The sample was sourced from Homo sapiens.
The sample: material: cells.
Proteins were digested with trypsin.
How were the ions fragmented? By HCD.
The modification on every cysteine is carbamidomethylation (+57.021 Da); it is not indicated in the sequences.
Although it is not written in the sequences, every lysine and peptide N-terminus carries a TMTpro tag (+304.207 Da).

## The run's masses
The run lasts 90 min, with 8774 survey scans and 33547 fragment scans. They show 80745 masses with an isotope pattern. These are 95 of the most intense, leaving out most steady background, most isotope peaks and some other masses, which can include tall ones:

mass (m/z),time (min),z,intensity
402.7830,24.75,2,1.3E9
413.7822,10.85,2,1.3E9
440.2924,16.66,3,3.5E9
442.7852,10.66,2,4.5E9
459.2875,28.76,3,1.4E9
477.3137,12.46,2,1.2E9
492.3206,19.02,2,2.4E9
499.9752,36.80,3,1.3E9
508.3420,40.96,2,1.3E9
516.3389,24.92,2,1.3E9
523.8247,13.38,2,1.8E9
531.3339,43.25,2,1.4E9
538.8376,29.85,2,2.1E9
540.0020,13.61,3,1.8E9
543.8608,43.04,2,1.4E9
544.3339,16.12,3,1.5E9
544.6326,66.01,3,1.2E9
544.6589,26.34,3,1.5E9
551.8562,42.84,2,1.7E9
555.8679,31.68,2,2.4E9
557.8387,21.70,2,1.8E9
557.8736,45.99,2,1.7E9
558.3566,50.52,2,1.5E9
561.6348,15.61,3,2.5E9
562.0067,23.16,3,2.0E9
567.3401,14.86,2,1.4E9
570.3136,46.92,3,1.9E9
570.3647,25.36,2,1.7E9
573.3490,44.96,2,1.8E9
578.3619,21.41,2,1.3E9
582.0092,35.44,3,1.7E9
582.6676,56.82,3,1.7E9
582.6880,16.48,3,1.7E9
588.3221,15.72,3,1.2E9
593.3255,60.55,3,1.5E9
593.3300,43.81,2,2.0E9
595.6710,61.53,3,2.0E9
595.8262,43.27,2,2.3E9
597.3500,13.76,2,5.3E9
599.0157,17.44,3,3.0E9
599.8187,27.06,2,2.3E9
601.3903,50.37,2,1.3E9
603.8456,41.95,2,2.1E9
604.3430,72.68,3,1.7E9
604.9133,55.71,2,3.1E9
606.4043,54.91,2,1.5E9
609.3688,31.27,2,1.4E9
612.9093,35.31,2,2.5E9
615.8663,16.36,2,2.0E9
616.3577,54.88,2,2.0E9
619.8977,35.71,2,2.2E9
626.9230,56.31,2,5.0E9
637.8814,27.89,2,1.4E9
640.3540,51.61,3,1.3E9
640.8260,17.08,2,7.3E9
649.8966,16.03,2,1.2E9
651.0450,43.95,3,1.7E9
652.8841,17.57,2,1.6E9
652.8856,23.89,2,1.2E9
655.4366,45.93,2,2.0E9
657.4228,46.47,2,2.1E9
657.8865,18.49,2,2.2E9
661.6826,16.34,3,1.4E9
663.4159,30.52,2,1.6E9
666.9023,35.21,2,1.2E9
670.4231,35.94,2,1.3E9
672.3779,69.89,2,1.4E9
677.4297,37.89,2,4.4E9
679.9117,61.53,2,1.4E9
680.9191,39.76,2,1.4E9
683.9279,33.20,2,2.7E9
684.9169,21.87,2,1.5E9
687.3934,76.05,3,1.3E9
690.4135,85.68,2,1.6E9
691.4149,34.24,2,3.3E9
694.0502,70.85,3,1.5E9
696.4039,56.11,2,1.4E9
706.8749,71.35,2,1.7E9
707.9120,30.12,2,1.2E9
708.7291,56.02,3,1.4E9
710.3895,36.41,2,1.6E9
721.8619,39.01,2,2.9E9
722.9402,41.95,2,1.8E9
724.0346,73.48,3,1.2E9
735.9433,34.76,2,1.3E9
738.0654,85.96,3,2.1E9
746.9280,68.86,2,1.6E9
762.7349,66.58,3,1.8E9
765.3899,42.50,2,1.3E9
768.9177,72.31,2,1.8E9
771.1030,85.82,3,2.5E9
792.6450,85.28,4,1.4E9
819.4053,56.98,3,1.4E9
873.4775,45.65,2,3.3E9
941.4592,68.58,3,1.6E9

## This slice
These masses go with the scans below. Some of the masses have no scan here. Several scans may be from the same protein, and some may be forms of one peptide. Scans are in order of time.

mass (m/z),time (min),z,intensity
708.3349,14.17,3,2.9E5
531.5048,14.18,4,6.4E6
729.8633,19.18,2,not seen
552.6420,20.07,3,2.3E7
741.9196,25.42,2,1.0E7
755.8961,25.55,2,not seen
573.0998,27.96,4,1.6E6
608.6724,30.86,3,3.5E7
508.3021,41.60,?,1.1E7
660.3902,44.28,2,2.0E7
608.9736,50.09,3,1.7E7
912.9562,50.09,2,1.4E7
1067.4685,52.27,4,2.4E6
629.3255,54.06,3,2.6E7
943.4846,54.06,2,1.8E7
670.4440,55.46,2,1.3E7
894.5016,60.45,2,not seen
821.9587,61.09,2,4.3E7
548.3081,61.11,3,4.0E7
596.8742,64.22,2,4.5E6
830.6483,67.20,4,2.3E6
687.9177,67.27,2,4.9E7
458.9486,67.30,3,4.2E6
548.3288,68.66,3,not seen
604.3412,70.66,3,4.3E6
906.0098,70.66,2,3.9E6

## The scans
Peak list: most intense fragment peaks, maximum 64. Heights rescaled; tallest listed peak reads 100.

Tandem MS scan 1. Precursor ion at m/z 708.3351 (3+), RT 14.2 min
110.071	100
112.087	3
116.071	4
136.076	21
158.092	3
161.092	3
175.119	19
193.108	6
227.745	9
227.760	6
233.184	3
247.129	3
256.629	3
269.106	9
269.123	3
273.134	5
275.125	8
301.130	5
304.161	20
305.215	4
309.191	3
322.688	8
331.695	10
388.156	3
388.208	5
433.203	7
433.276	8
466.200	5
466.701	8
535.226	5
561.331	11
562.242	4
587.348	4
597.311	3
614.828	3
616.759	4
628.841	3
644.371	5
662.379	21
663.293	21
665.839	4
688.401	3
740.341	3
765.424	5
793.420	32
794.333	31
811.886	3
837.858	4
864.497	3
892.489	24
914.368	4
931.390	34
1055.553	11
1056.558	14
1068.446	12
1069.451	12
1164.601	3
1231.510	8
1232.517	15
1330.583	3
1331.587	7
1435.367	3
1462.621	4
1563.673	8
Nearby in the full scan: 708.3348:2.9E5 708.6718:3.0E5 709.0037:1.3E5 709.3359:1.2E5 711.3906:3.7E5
Sequences that fit:
#1 QQTMVYHHMTEEER (99%)
Assignments:
ion	m/z
immonium H	110.07
immonium R-NH3	112.09
immonium Y	136.08
y1-NH3	158.09
y1	175.12
internal-HH-CO	247.13
internal-HM	269.11
internal-YH-CO	273.13
internal-HH	275.13
internal-YH	301.13
y2	304.16
intact tag	305.22
y3	433.20
b1	433.28
y7++	466.20
b2	561.33
y4	562.24
b3-H2O	644.37
b3	662.38
y5	663.29
a4	765.42
b4	793.42
y6	794.33
a5	864.50
b5	892.49
y7-NH3	914.37
y7	931.39
b6	1055.55
y8	1068.45
y8 13C	1069.45
y9	1231.51
y10	1330.58

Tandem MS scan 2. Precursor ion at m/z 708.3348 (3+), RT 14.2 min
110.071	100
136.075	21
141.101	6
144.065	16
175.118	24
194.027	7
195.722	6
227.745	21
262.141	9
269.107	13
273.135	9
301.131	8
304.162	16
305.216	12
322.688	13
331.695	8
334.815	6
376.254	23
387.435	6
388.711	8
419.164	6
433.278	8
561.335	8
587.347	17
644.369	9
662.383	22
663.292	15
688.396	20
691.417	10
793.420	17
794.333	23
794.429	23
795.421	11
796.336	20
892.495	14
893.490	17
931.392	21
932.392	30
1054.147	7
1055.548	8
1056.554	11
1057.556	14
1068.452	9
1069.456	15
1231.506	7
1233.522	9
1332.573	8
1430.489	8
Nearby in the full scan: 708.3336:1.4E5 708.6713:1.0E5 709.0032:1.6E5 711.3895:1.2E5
Same precursor as scan 1 and at about the same time. The peaks in common include scan 1's b6, y1, y2, y5, y6, y7, y8 and y9.
Sequences that fit:
#1 QQTMVYHHMTEEER (99%)
Assignments:
ion	m/z
immonium H	110.07
immonium Y	136.08
y1	175.12
internal-HM	269.11
internal-YH-CO	273.14
internal-YH	301.13
y2	304.16
intact tag	305.22
b1	433.28
b2	561.34
b3-H2O	644.37
b3	662.38
y5	663.29
b4	793.42
y6	794.33
b5	892.50
y7	931.39
b6	1055.55
y8	1068.45
y9	1231.51

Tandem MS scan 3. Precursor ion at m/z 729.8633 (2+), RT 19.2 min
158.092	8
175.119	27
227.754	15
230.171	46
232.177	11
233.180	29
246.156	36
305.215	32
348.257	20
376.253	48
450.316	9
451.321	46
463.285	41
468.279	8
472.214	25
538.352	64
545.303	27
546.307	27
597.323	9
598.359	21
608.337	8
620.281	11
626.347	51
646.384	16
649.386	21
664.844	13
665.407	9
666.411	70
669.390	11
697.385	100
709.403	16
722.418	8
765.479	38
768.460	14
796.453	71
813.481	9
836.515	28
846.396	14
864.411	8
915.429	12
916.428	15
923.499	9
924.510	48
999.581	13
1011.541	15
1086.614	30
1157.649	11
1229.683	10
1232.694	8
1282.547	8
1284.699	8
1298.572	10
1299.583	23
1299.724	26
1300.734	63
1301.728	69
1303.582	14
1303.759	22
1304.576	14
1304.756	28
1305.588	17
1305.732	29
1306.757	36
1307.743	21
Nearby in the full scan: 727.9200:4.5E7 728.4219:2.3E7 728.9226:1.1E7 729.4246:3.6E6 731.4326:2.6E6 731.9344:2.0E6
Sequences that fit: unknown

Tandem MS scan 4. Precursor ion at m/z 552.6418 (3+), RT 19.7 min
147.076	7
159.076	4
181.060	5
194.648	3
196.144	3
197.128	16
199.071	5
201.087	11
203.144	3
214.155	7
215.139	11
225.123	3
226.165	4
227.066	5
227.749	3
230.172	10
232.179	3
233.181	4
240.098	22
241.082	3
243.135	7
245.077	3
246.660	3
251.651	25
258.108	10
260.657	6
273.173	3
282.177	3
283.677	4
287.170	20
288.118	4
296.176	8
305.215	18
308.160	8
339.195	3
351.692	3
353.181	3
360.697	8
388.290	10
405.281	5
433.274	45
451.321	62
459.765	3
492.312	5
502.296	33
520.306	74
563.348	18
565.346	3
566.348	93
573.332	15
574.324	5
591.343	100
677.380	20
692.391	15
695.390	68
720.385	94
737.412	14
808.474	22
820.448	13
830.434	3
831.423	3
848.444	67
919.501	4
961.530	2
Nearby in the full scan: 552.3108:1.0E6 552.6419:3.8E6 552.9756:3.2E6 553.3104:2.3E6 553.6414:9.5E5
Sequences that fit:
#1 QSAEQLEDK (99%)
Assignments:
ion	m/z
internal-SA	159.08
internal-AE	201.09
internal-LE-CO	215.14
internal-LE-H2O	225.12
y1++	226.17
internal-ED-H2O	227.07
internal-EQ-H2O	240.10
internal-LE	243.14
internal-ED	245.08
internal-EQ	258.11
y2++	283.68
internal-SAE	288.12
intact tag	305.22
y3-H2O++	339.20
a1	405.28
b1	433.27
y1	451.32
y5-H2O++	459.77
a2	492.31
b2-H2O	502.30
b2	520.31
a3	563.35
y2	566.35
b3-H2O	573.33
b3	591.34
y3-H2O	677.38
a4	692.39
y3	695.39
b4	720.39
y4	808.47
a5	820.45
b5-H2O	830.43
b5-NH3	831.42
b5	848.44
y5-NH3	919.50
b6	961.53

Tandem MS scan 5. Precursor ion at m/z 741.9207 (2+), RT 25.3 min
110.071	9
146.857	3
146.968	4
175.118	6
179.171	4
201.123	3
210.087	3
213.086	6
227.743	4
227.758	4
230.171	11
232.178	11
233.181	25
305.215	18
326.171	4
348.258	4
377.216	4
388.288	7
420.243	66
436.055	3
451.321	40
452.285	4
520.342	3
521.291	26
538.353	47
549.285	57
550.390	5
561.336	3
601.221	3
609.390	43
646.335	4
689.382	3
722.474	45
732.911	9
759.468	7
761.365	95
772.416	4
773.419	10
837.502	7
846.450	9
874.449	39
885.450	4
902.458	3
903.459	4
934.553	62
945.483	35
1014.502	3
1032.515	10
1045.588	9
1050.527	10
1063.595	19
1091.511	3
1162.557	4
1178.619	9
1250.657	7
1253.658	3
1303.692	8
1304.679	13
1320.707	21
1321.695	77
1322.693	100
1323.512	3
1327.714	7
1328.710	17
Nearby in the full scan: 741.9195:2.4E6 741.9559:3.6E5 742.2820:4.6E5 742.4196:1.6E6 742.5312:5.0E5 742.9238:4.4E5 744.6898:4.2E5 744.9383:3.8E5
Sequences that fit:
#1 DEPDIASK (99%)
Assignments:
ion	m/z
internal-PD	213.09
intact tag	305.22
internal-PDI	326.17
b1	420.24
y1	451.32
y2-H2O	520.34
a2	521.29
y2	538.35
b2	549.29
y3	609.39
b3	646.34
y4	722.47
prec-H2O++	732.91
b4	761.37
y5	837.50
a5	846.45
b5	874.45
y6	934.55
b6	945.48
b7-H2O	1014.50
b7	1032.52
y7-H2O	1045.59
y7	1063.60

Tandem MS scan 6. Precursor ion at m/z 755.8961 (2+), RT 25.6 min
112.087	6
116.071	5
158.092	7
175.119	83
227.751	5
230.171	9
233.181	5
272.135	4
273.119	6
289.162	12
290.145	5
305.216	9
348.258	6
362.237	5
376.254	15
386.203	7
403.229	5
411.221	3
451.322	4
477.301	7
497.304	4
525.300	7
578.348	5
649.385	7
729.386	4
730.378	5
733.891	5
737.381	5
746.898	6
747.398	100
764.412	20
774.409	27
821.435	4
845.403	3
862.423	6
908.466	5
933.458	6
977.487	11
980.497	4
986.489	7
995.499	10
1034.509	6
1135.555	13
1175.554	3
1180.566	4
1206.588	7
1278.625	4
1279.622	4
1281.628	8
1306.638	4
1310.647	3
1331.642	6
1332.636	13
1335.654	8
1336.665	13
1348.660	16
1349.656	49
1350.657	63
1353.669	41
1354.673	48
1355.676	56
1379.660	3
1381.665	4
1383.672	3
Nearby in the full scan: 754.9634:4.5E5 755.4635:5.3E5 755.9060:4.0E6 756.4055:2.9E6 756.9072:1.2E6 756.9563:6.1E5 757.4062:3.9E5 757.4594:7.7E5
Sequences that fit:
#1 GYPDTAALENR (99%)
Assignments:
ion	m/z
immonium R-NH3	112.09
y1-NH3	158.09
y1	175.12
y2-NH3	272.14
y2	289.16
intact tag	305.22
b1	362.24
a2	497.30
b2	525.30
b4	737.38
prec-H2O++	746.90
y7	774.41
b7	980.50
y9	986.49
b10	1336.67

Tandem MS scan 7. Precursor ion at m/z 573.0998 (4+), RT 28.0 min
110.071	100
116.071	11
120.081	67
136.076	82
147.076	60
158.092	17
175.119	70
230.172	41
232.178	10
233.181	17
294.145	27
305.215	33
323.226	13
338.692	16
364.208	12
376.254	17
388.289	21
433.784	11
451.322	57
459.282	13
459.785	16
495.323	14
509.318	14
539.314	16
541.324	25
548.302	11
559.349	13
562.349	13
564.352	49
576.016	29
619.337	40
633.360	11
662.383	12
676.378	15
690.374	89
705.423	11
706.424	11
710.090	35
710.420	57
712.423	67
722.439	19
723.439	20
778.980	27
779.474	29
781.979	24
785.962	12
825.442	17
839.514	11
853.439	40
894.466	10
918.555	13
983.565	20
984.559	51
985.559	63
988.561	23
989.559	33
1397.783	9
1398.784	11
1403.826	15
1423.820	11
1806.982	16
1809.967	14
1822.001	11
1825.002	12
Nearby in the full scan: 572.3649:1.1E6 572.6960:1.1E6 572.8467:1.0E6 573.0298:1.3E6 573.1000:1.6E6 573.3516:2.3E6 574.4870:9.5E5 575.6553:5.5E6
Sequences that fit:
#1 KEPKSQDIYLR (90%)
Assignments:
ion	m/z
immonium Y	136.08
y1-NH3	158.09
y1	175.12
intact tag	305.22
b2++	433.78
y4	564.35
b7+++	576.02
y9++	712.42
y7	894.47
y9	1423.82

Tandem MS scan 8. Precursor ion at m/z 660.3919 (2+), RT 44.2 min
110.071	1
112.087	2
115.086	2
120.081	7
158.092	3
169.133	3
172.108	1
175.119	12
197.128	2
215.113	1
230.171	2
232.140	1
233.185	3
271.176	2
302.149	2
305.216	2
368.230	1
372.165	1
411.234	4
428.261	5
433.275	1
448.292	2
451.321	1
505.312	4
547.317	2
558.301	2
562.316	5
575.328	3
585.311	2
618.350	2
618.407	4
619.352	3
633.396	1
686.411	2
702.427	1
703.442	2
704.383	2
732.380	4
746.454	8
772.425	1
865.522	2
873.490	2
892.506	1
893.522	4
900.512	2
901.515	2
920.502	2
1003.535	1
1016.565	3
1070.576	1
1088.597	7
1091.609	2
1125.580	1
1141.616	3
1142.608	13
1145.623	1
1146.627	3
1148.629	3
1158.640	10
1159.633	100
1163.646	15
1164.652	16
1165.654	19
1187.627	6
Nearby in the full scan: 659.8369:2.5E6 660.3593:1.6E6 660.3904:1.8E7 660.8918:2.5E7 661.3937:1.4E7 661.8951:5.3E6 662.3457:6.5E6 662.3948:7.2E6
Sequences that fit:
#1 GGQAPGFLLR (90%)
Assignments:
ion	m/z
immonium R-NH3	112.09
immonium F	120.08
y1-NH3	158.09
y1	175.12
y2-NH3	271.18
intact tag	305.22
b3	547.32
b4	618.35
y6	702.43
b6	772.43
y8	901.52

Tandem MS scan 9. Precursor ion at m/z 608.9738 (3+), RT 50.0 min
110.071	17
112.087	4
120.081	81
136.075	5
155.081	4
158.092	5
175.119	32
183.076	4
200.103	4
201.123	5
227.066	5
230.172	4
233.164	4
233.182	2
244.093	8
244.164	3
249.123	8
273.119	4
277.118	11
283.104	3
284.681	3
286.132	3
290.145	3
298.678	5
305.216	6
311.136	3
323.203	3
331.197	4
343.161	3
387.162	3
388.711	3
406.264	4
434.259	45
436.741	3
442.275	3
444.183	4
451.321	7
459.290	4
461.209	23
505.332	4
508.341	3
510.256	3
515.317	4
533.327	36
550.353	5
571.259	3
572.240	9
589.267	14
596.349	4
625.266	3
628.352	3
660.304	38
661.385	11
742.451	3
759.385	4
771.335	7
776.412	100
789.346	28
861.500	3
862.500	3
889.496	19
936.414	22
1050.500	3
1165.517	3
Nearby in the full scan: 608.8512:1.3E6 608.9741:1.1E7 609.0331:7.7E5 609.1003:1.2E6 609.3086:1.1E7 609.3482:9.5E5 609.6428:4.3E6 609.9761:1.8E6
Sequences that fit:
#1 EVQDLFEAQGNDR (99%)
Assignments:
ion	m/z
immonium R-NH3	112.09
immonium F	120.08
y1-NH3	158.09
y1	175.12
internal-AQ	200.10
internal-QD	244.09
internal-FE-CO	249.12
y2-NH3	273.12
internal-FE	277.12
y5-H2O++	286.13
y2	290.15
intact tag	305.22
internal-VQD	343.16
y3-NH3	387.16
a1	406.26
b1	434.26
y4-NH3	444.18
y4	461.21
a2	505.33
b2-H2O	515.32
b2	533.33
y5-H2O	571.26
y5-NH3	572.24
y5	589.27
y6	660.30
b3	661.39
b4-NH3	759.39
y7-H2O	771.34
b4	776.41
y7	789.35
a5	861.50
b5	889.50
y8	936.41

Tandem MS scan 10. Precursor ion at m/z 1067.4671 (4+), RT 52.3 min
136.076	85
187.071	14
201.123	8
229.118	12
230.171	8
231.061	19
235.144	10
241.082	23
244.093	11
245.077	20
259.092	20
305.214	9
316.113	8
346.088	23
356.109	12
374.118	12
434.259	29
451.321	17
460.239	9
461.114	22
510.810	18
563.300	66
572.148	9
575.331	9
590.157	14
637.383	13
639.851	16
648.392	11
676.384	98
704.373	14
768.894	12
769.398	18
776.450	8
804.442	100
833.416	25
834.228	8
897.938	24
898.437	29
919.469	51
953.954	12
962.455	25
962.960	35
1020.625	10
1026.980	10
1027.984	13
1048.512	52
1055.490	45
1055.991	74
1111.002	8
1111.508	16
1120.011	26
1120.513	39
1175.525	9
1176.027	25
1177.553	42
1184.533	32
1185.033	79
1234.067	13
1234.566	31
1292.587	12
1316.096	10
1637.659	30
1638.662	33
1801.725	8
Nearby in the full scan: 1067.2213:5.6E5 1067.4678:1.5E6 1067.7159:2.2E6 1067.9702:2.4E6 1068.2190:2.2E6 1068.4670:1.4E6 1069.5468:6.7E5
Sequences that fit:
#1 EEIQDEEDDDDYVEEGEEEEEEEEGGLRGEK (99%)
Assignments:
ion	m/z
immonium Y	136.08
internal-EG	187.07
internal-VE-CO	201.12
internal-VE	229.12
internal-DD	231.06
internal-EE-H2O	241.08
internal-QD	244.09
internal-DE	245.08
internal-EE	259.09
intact tag	305.21
internal-EEG	316.11
internal-DDD	346.09
internal-DEE-H2O	356.11
internal-DEE	374.12
b1	434.26
y1	451.32
internal-DDDD	461.11
y7++	510.81
b2	563.30
y8++	575.33
y3	637.38
y9++	639.85
a3	648.39
b3	676.38
y10++	704.37
y11++	768.89
y11++ 13C	769.40
a4	776.45
b4	804.44
y12++	833.42
y13++	897.94
y13++ 13C	898.44
b5	919.47
y14-NH3++	953.95
y14++	962.46
y14++ 13C	962.96
y15++	1026.98
b6	1048.51
y16++	1055.49
y16++ 13C	1055.99
y17-H2O++	1111.00
y17-NH3++	1111.51
y17++	1120.01
y17++ 13C	1120.51
y18-H2O++	1175.53
y18-NH3++	1176.03
b7	1177.55
y18++	1184.53
y18++ 13C	1185.03
y19++	1234.07
y19++ 13C	1234.57
b8	1292.59
b11	1637.66
b11 13C	1638.66

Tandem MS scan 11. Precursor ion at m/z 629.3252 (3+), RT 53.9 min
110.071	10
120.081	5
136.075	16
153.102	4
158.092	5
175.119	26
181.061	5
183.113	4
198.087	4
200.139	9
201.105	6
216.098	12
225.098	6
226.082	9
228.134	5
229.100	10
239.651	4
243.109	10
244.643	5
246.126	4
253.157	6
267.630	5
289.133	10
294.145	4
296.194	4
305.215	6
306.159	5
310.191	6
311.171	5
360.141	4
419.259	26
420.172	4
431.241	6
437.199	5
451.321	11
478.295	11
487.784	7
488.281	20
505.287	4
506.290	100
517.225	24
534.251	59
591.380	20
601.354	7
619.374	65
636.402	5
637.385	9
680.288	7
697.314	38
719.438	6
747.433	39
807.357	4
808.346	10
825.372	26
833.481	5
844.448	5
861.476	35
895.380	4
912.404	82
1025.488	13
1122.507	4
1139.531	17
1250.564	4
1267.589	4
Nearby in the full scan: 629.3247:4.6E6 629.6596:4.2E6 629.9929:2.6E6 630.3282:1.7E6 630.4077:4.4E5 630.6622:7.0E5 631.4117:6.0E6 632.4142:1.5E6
Sequences that fit:
#1 NSLQNLSQYPMMR (99%)
Assignments:
ion	m/z
immonium Y	136.08
y1-NH3	158.09
y1	175.12
internal-SQ-H2O	198.09
internal-NL-CO	200.14
internal-PM-CO	201.11
internal-SQ	216.10
internal-NL	228.13
internal-PM	229.10
internal-QN	243.11
y4++	267.63
y2-NH3	289.13
intact tag	305.22
y2	306.16
internal-PMM	360.14
b1	419.26
y3-NH3	420.17
y3	437.20
a2	478.30
b2-H2O	488.28
b2	506.29
y4-NH3	517.23
y4	534.25
a3	591.38
b3	619.37
y5-NH3	680.29
y5	697.31
a4	719.44
b4	747.43
y6-NH3	808.35
y6	825.37
a5	833.48
b5-NH3	844.45
b5	861.48
y7-NH3	895.38
y7	912.40
y8	1025.49
y9-NH3	1122.51
y9	1139.53
y10-NH3	1250.56
y10	1267.59

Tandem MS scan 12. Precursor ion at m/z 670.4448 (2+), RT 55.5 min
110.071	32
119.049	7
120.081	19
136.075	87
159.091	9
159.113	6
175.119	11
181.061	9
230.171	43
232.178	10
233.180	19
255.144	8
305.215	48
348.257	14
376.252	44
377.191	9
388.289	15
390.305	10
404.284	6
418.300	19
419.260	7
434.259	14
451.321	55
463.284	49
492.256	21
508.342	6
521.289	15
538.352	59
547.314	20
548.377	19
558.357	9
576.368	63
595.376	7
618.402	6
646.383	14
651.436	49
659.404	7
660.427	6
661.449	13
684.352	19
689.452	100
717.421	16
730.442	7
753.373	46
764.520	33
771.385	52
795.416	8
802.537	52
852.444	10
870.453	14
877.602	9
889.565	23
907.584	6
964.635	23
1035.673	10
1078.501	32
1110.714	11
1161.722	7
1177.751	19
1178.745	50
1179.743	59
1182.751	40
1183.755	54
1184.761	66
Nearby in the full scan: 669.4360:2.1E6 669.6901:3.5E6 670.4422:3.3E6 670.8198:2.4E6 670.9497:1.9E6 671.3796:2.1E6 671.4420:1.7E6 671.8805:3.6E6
Sequences that fit:
#1 ASILLSK (90%)
#2 ASLLLSK (5%)
Assignments (first sequence):
ion	m/z
intact tag	305.22
a1	348.26
b1	376.25
y1	451.32
b2	463.28
y2	538.35
a3	548.38
b3-H2O	558.36
b3	576.37
y3	651.44
b4	689.45
y4	764.52
b5	802.54
y5	877.60
b6	889.57
y6	964.64

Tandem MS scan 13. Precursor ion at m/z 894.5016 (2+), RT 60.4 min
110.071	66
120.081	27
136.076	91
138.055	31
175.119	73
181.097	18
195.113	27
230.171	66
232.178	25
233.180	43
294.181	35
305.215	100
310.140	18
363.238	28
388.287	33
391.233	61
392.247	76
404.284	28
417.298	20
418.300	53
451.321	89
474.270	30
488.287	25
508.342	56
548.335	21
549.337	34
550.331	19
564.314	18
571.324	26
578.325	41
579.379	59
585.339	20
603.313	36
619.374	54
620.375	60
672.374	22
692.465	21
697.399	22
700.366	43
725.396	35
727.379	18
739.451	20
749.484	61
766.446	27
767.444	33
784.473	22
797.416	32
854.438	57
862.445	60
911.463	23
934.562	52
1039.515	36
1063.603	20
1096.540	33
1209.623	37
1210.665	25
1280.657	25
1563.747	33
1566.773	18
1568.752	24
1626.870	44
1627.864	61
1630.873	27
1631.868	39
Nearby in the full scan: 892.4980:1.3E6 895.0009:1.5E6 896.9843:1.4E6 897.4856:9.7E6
Sequences that fit:
#1 SWFEGQGLAGK (99%)
Assignments:
ion	m/z
immonium F	120.08
intact tag	305.22
b1	392.25
y1	451.32
y2	508.34
a2	550.33
b2	578.33
y3	579.38
y4	692.47
a3	697.40
b3	725.40
y5	749.48
b4	854.44
b5	911.46
y7	934.56
b6	1039.52
y8	1063.60
b7	1096.54
b8	1209.62
y9	1210.67
b9	1280.66

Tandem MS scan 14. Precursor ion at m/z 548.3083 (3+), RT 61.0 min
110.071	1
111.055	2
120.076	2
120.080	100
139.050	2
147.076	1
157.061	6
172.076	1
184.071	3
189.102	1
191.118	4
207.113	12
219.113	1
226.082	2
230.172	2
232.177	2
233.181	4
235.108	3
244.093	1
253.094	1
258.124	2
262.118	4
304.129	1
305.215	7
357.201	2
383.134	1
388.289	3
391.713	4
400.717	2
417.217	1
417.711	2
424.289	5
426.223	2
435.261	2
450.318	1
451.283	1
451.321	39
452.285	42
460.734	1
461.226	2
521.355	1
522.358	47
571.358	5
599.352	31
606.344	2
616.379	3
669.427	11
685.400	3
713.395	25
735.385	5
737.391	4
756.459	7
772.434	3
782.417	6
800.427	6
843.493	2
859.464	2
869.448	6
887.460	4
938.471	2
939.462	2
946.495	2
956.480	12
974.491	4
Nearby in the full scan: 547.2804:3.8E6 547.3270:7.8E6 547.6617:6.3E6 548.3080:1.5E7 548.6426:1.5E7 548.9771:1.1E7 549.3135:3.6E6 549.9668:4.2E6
Sequences that fit:
#1 FFNSSSFAK (99%)
Assignments:
ion	m/z
immonium F	120.08
internal-FA-CO	191.12
internal-SF-CO	207.11
internal-FA	219.11
internal-SF	235.11
internal-FN	262.12
intact tag	305.22
a1	424.29
y1	451.32
b1	452.29
y2	522.36
a2	571.36
b2	599.35
y3	669.43
a3	685.40
b3	713.40
y4	756.46
a4	772.43
b4-H2O	782.42
b4	800.43
y5	843.49
a5	859.46
b5-H2O	869.45
b5	887.46
a6	946.50
b6-H2O	956.48
b6	974.49

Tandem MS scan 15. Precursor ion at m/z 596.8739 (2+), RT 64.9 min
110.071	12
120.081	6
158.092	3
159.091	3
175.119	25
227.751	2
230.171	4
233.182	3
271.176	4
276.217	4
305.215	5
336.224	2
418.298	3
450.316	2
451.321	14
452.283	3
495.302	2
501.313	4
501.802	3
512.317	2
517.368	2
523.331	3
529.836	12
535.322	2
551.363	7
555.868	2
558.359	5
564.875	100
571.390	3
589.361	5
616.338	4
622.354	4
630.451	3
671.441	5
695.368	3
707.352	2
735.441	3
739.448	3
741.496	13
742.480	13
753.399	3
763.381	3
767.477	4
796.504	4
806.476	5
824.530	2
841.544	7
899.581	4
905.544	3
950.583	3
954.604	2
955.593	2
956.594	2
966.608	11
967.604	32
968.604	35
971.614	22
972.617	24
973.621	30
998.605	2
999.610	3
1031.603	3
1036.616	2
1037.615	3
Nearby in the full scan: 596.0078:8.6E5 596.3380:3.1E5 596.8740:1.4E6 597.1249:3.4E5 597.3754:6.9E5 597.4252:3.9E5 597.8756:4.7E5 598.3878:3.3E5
Sequences that fit:
#1 M[+15.9949]GLLAVLR (90%)
Assignments:
ion	m/z
y1-NH3	158.09
y1	175.12
y2-NH3	271.18
intact tag	305.22
b3-CH4SO	558.36
prec-CH4SO++	564.88
y5	571.39
b3	622.35
b4-CH4SO	671.44
b4	735.44
y7	741.50
b5-CH4SO	742.48
b5	806.48
b6-CH4SO	841.54
b6	905.54

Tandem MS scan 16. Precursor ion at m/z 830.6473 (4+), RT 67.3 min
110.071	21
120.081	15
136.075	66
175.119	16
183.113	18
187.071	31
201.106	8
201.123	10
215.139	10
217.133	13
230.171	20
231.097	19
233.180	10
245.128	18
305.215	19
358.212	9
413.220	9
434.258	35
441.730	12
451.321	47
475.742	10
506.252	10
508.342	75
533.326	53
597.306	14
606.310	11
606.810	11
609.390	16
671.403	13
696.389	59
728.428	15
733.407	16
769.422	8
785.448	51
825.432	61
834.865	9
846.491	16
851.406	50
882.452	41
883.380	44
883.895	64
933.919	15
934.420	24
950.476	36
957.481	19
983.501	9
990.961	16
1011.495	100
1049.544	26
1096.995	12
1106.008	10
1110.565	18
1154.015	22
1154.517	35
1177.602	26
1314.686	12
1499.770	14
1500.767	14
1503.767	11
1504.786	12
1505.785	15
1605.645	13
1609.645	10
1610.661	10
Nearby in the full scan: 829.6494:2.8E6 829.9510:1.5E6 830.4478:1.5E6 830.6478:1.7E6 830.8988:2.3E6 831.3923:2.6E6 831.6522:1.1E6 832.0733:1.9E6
Sequences that fit:
#1 EVYEGEVTELTPCETENPMGGYGK + a sodium ion in place of a proton (+21.982 Da) (site open) (90%)
Assignments:
ion	m/z
immonium Y	136.08
internal-VT-H2O	183.11
internal-EG	187.07
internal-VT	201.12
internal-LT	215.14
internal-TE	231.10
intact tag	305.22
b1	434.26
y1	451.32
y2	508.34
b2	533.33
y3	671.40
b3	696.39
y4	728.43
y5	785.45
b4	825.43
y12++	834.87
b5	882.45
y14++	933.92
y14++ 13C	934.42
a6	983.50
b6	1011.50
y17-NH3++	1097.00
b7	1110.57

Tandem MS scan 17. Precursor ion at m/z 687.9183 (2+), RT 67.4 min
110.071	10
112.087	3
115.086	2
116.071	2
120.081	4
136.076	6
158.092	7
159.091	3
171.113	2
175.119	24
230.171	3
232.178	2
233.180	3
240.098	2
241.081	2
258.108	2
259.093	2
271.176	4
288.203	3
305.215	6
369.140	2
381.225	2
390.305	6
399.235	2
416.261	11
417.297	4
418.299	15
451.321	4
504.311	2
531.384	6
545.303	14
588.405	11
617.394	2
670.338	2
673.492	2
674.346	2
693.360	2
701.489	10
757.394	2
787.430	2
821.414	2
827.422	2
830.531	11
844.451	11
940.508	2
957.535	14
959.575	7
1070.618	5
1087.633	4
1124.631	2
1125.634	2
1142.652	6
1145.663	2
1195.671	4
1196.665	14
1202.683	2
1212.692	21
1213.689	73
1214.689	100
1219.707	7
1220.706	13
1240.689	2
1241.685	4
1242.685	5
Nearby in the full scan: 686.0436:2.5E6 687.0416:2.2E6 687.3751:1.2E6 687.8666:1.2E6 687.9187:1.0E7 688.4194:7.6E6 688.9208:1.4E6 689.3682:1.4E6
Sequences that fit:
#1 LLGLEEQLR (99%)
Assignments:
ion	m/z
immonium R-NH3	112.09
y1-NH3	158.09
y1	175.12
y2-NH3	271.18
y2	288.20
intact tag	305.22
a1	390.31
y3-NH3	399.24
y3	416.26
b1	418.30
b2	531.38
y4	545.30
b3	588.41
a4	673.49
y5	674.35
b4	701.49
y6	787.43
y7-NH3	827.42
b5	830.53
y7	844.45
y8-NH3	940.51
y8	957.54
b6	959.58
b7	1087.63

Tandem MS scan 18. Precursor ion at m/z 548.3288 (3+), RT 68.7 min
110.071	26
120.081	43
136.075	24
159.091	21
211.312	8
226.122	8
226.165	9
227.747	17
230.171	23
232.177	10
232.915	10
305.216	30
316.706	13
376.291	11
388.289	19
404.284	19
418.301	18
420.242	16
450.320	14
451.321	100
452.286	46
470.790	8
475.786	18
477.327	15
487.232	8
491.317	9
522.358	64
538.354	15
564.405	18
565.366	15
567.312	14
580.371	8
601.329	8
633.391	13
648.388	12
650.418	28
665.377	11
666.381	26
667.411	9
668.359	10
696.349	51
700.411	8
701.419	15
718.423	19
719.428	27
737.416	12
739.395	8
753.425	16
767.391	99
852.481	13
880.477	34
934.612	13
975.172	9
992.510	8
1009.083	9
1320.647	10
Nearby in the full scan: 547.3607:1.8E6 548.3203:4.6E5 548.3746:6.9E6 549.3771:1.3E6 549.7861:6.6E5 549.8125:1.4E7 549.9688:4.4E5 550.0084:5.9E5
Sequences that fit:
#1 DFEAIIQAK (99%)
Assignments:
ion	m/z
immonium F	120.08
y1++	226.17
intact tag	305.22
b1	420.24
y1	451.32
y2	522.36
b2	567.31
y3-NH3	633.39
y3	650.42
a3	668.36
b3	696.35
a4	739.40
b4	767.39
a5	852.48
b5	880.48

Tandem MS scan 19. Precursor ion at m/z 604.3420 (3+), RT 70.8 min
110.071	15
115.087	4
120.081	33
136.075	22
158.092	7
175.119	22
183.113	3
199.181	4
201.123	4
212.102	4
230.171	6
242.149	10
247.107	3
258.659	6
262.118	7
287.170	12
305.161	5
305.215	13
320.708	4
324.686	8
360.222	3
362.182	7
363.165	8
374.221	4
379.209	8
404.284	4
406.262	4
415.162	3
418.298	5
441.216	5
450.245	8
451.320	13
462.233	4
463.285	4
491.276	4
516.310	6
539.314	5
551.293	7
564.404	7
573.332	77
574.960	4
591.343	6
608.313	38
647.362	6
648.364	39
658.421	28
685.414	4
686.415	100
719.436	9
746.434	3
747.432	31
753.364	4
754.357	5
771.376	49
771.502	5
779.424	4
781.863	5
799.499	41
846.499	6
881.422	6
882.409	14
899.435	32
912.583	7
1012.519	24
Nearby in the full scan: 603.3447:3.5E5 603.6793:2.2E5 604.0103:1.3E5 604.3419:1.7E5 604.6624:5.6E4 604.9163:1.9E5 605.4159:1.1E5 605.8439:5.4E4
Sequences that fit:
#1 PNGLILQYGTAGFR (99%)
Assignments:
ion	m/z
immonium F	120.08
immonium Y	136.08
y1-NH3	158.09
y1	175.12
internal-LQ	242.15
y2-NH3	305.16
intact tag	305.22
y3-NH3	362.18
y3	379.21
y8-H2O++	441.22
y4	450.25
internal-LQYG	462.23
b2	516.31
y5	551.29
b3	573.33
y6	608.31
y12++	648.36
a4	658.42
b4	686.42
y7-H2O	753.36
y7-NH3	754.36
y7	771.38
a5	771.50
b5	799.50
y8-H2O	881.42
y8-NH3	882.41
y8	899.44
b6	912.58
y9	1012.52

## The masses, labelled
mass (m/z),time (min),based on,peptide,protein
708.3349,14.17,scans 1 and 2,QQTMVYHHMTEEER,ITPRID2
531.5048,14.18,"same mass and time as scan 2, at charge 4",QQTMVYHHMTEEER,ITPRID2
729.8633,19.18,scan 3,unknown,-
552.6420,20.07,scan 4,QSAEQLEDK,PGM3
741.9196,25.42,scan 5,DEPDIASK,ITPRID2
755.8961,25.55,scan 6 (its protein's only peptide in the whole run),GYPDTAALENR,NCOR2 (rests on one peptide)
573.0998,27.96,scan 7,KEPKSQDIYLR,RPL18
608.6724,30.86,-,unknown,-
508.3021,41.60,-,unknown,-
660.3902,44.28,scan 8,GGQAPGFLLR,CHD1L
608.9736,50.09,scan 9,EVQDLFEAQGNDR,UNC45A
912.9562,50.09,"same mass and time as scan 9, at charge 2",EVQDLFEAQGNDR,UNC45A
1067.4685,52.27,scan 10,EEIQDEEDDDDYVEEGEEEEEEEEGGLRGEK,ANP32E
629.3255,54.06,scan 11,NSLQNLSQYPMMR,ITPRID2
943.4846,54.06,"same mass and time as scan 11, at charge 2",NSLQNLSQYPMMR,ITPRID2
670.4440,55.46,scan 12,ASILLSK,UNC45A (or a close relative)
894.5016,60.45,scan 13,SWFEGQGLAGK,UNC45A
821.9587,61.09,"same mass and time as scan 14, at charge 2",FFNSSSFAK,ITPRID2
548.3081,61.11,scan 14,FFNSSSFAK,ITPRID2
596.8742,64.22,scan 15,M[+15.9949]GLLAVLR,PGM3
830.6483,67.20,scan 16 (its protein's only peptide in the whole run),"EVYEGEVTELTPCETENPMGGYGK plus a sodium ion in place of a proton (+21.982 Da), site not determined",RUVBL1 (rests on one peptide)
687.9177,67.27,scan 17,LLGLEEQLR,ITPRID2
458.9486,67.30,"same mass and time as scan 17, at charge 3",LLGLEEQLR,ITPRID2
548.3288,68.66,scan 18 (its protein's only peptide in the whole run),DFEAIIQAK,RNF8 (rests on one peptide)
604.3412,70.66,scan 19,PNGLILQYGTAGFR,PGM3
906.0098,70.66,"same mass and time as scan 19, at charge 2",PNGLILQYGTAGFR,PGM3

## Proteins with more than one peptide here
- Scans 1, 2, 5, 11, 14 and 17: 5 peptides of Protein ITPRID2 (ITPRID2, P28290). These scans cover residues 192-199, 204-212, 922-934, 985-998 and 1026-1034 of its 1259 residues.
- Scans 4, 15 and 19: 3 peptides of Phosphoacetylglucosamine mutase (PGM3, O95394). These scans cover residues 16-29, 42-49 and 389-397 of its 542 residues.
- Scans 9, 12 and 13: 3 peptides of Protein unc-45 homolog A (UNC45A, Q9H3U1). These scans cover residues 371-377, 401-411 and 807-819 of its 944 residues. 1 of the peptides could also come from a close relative.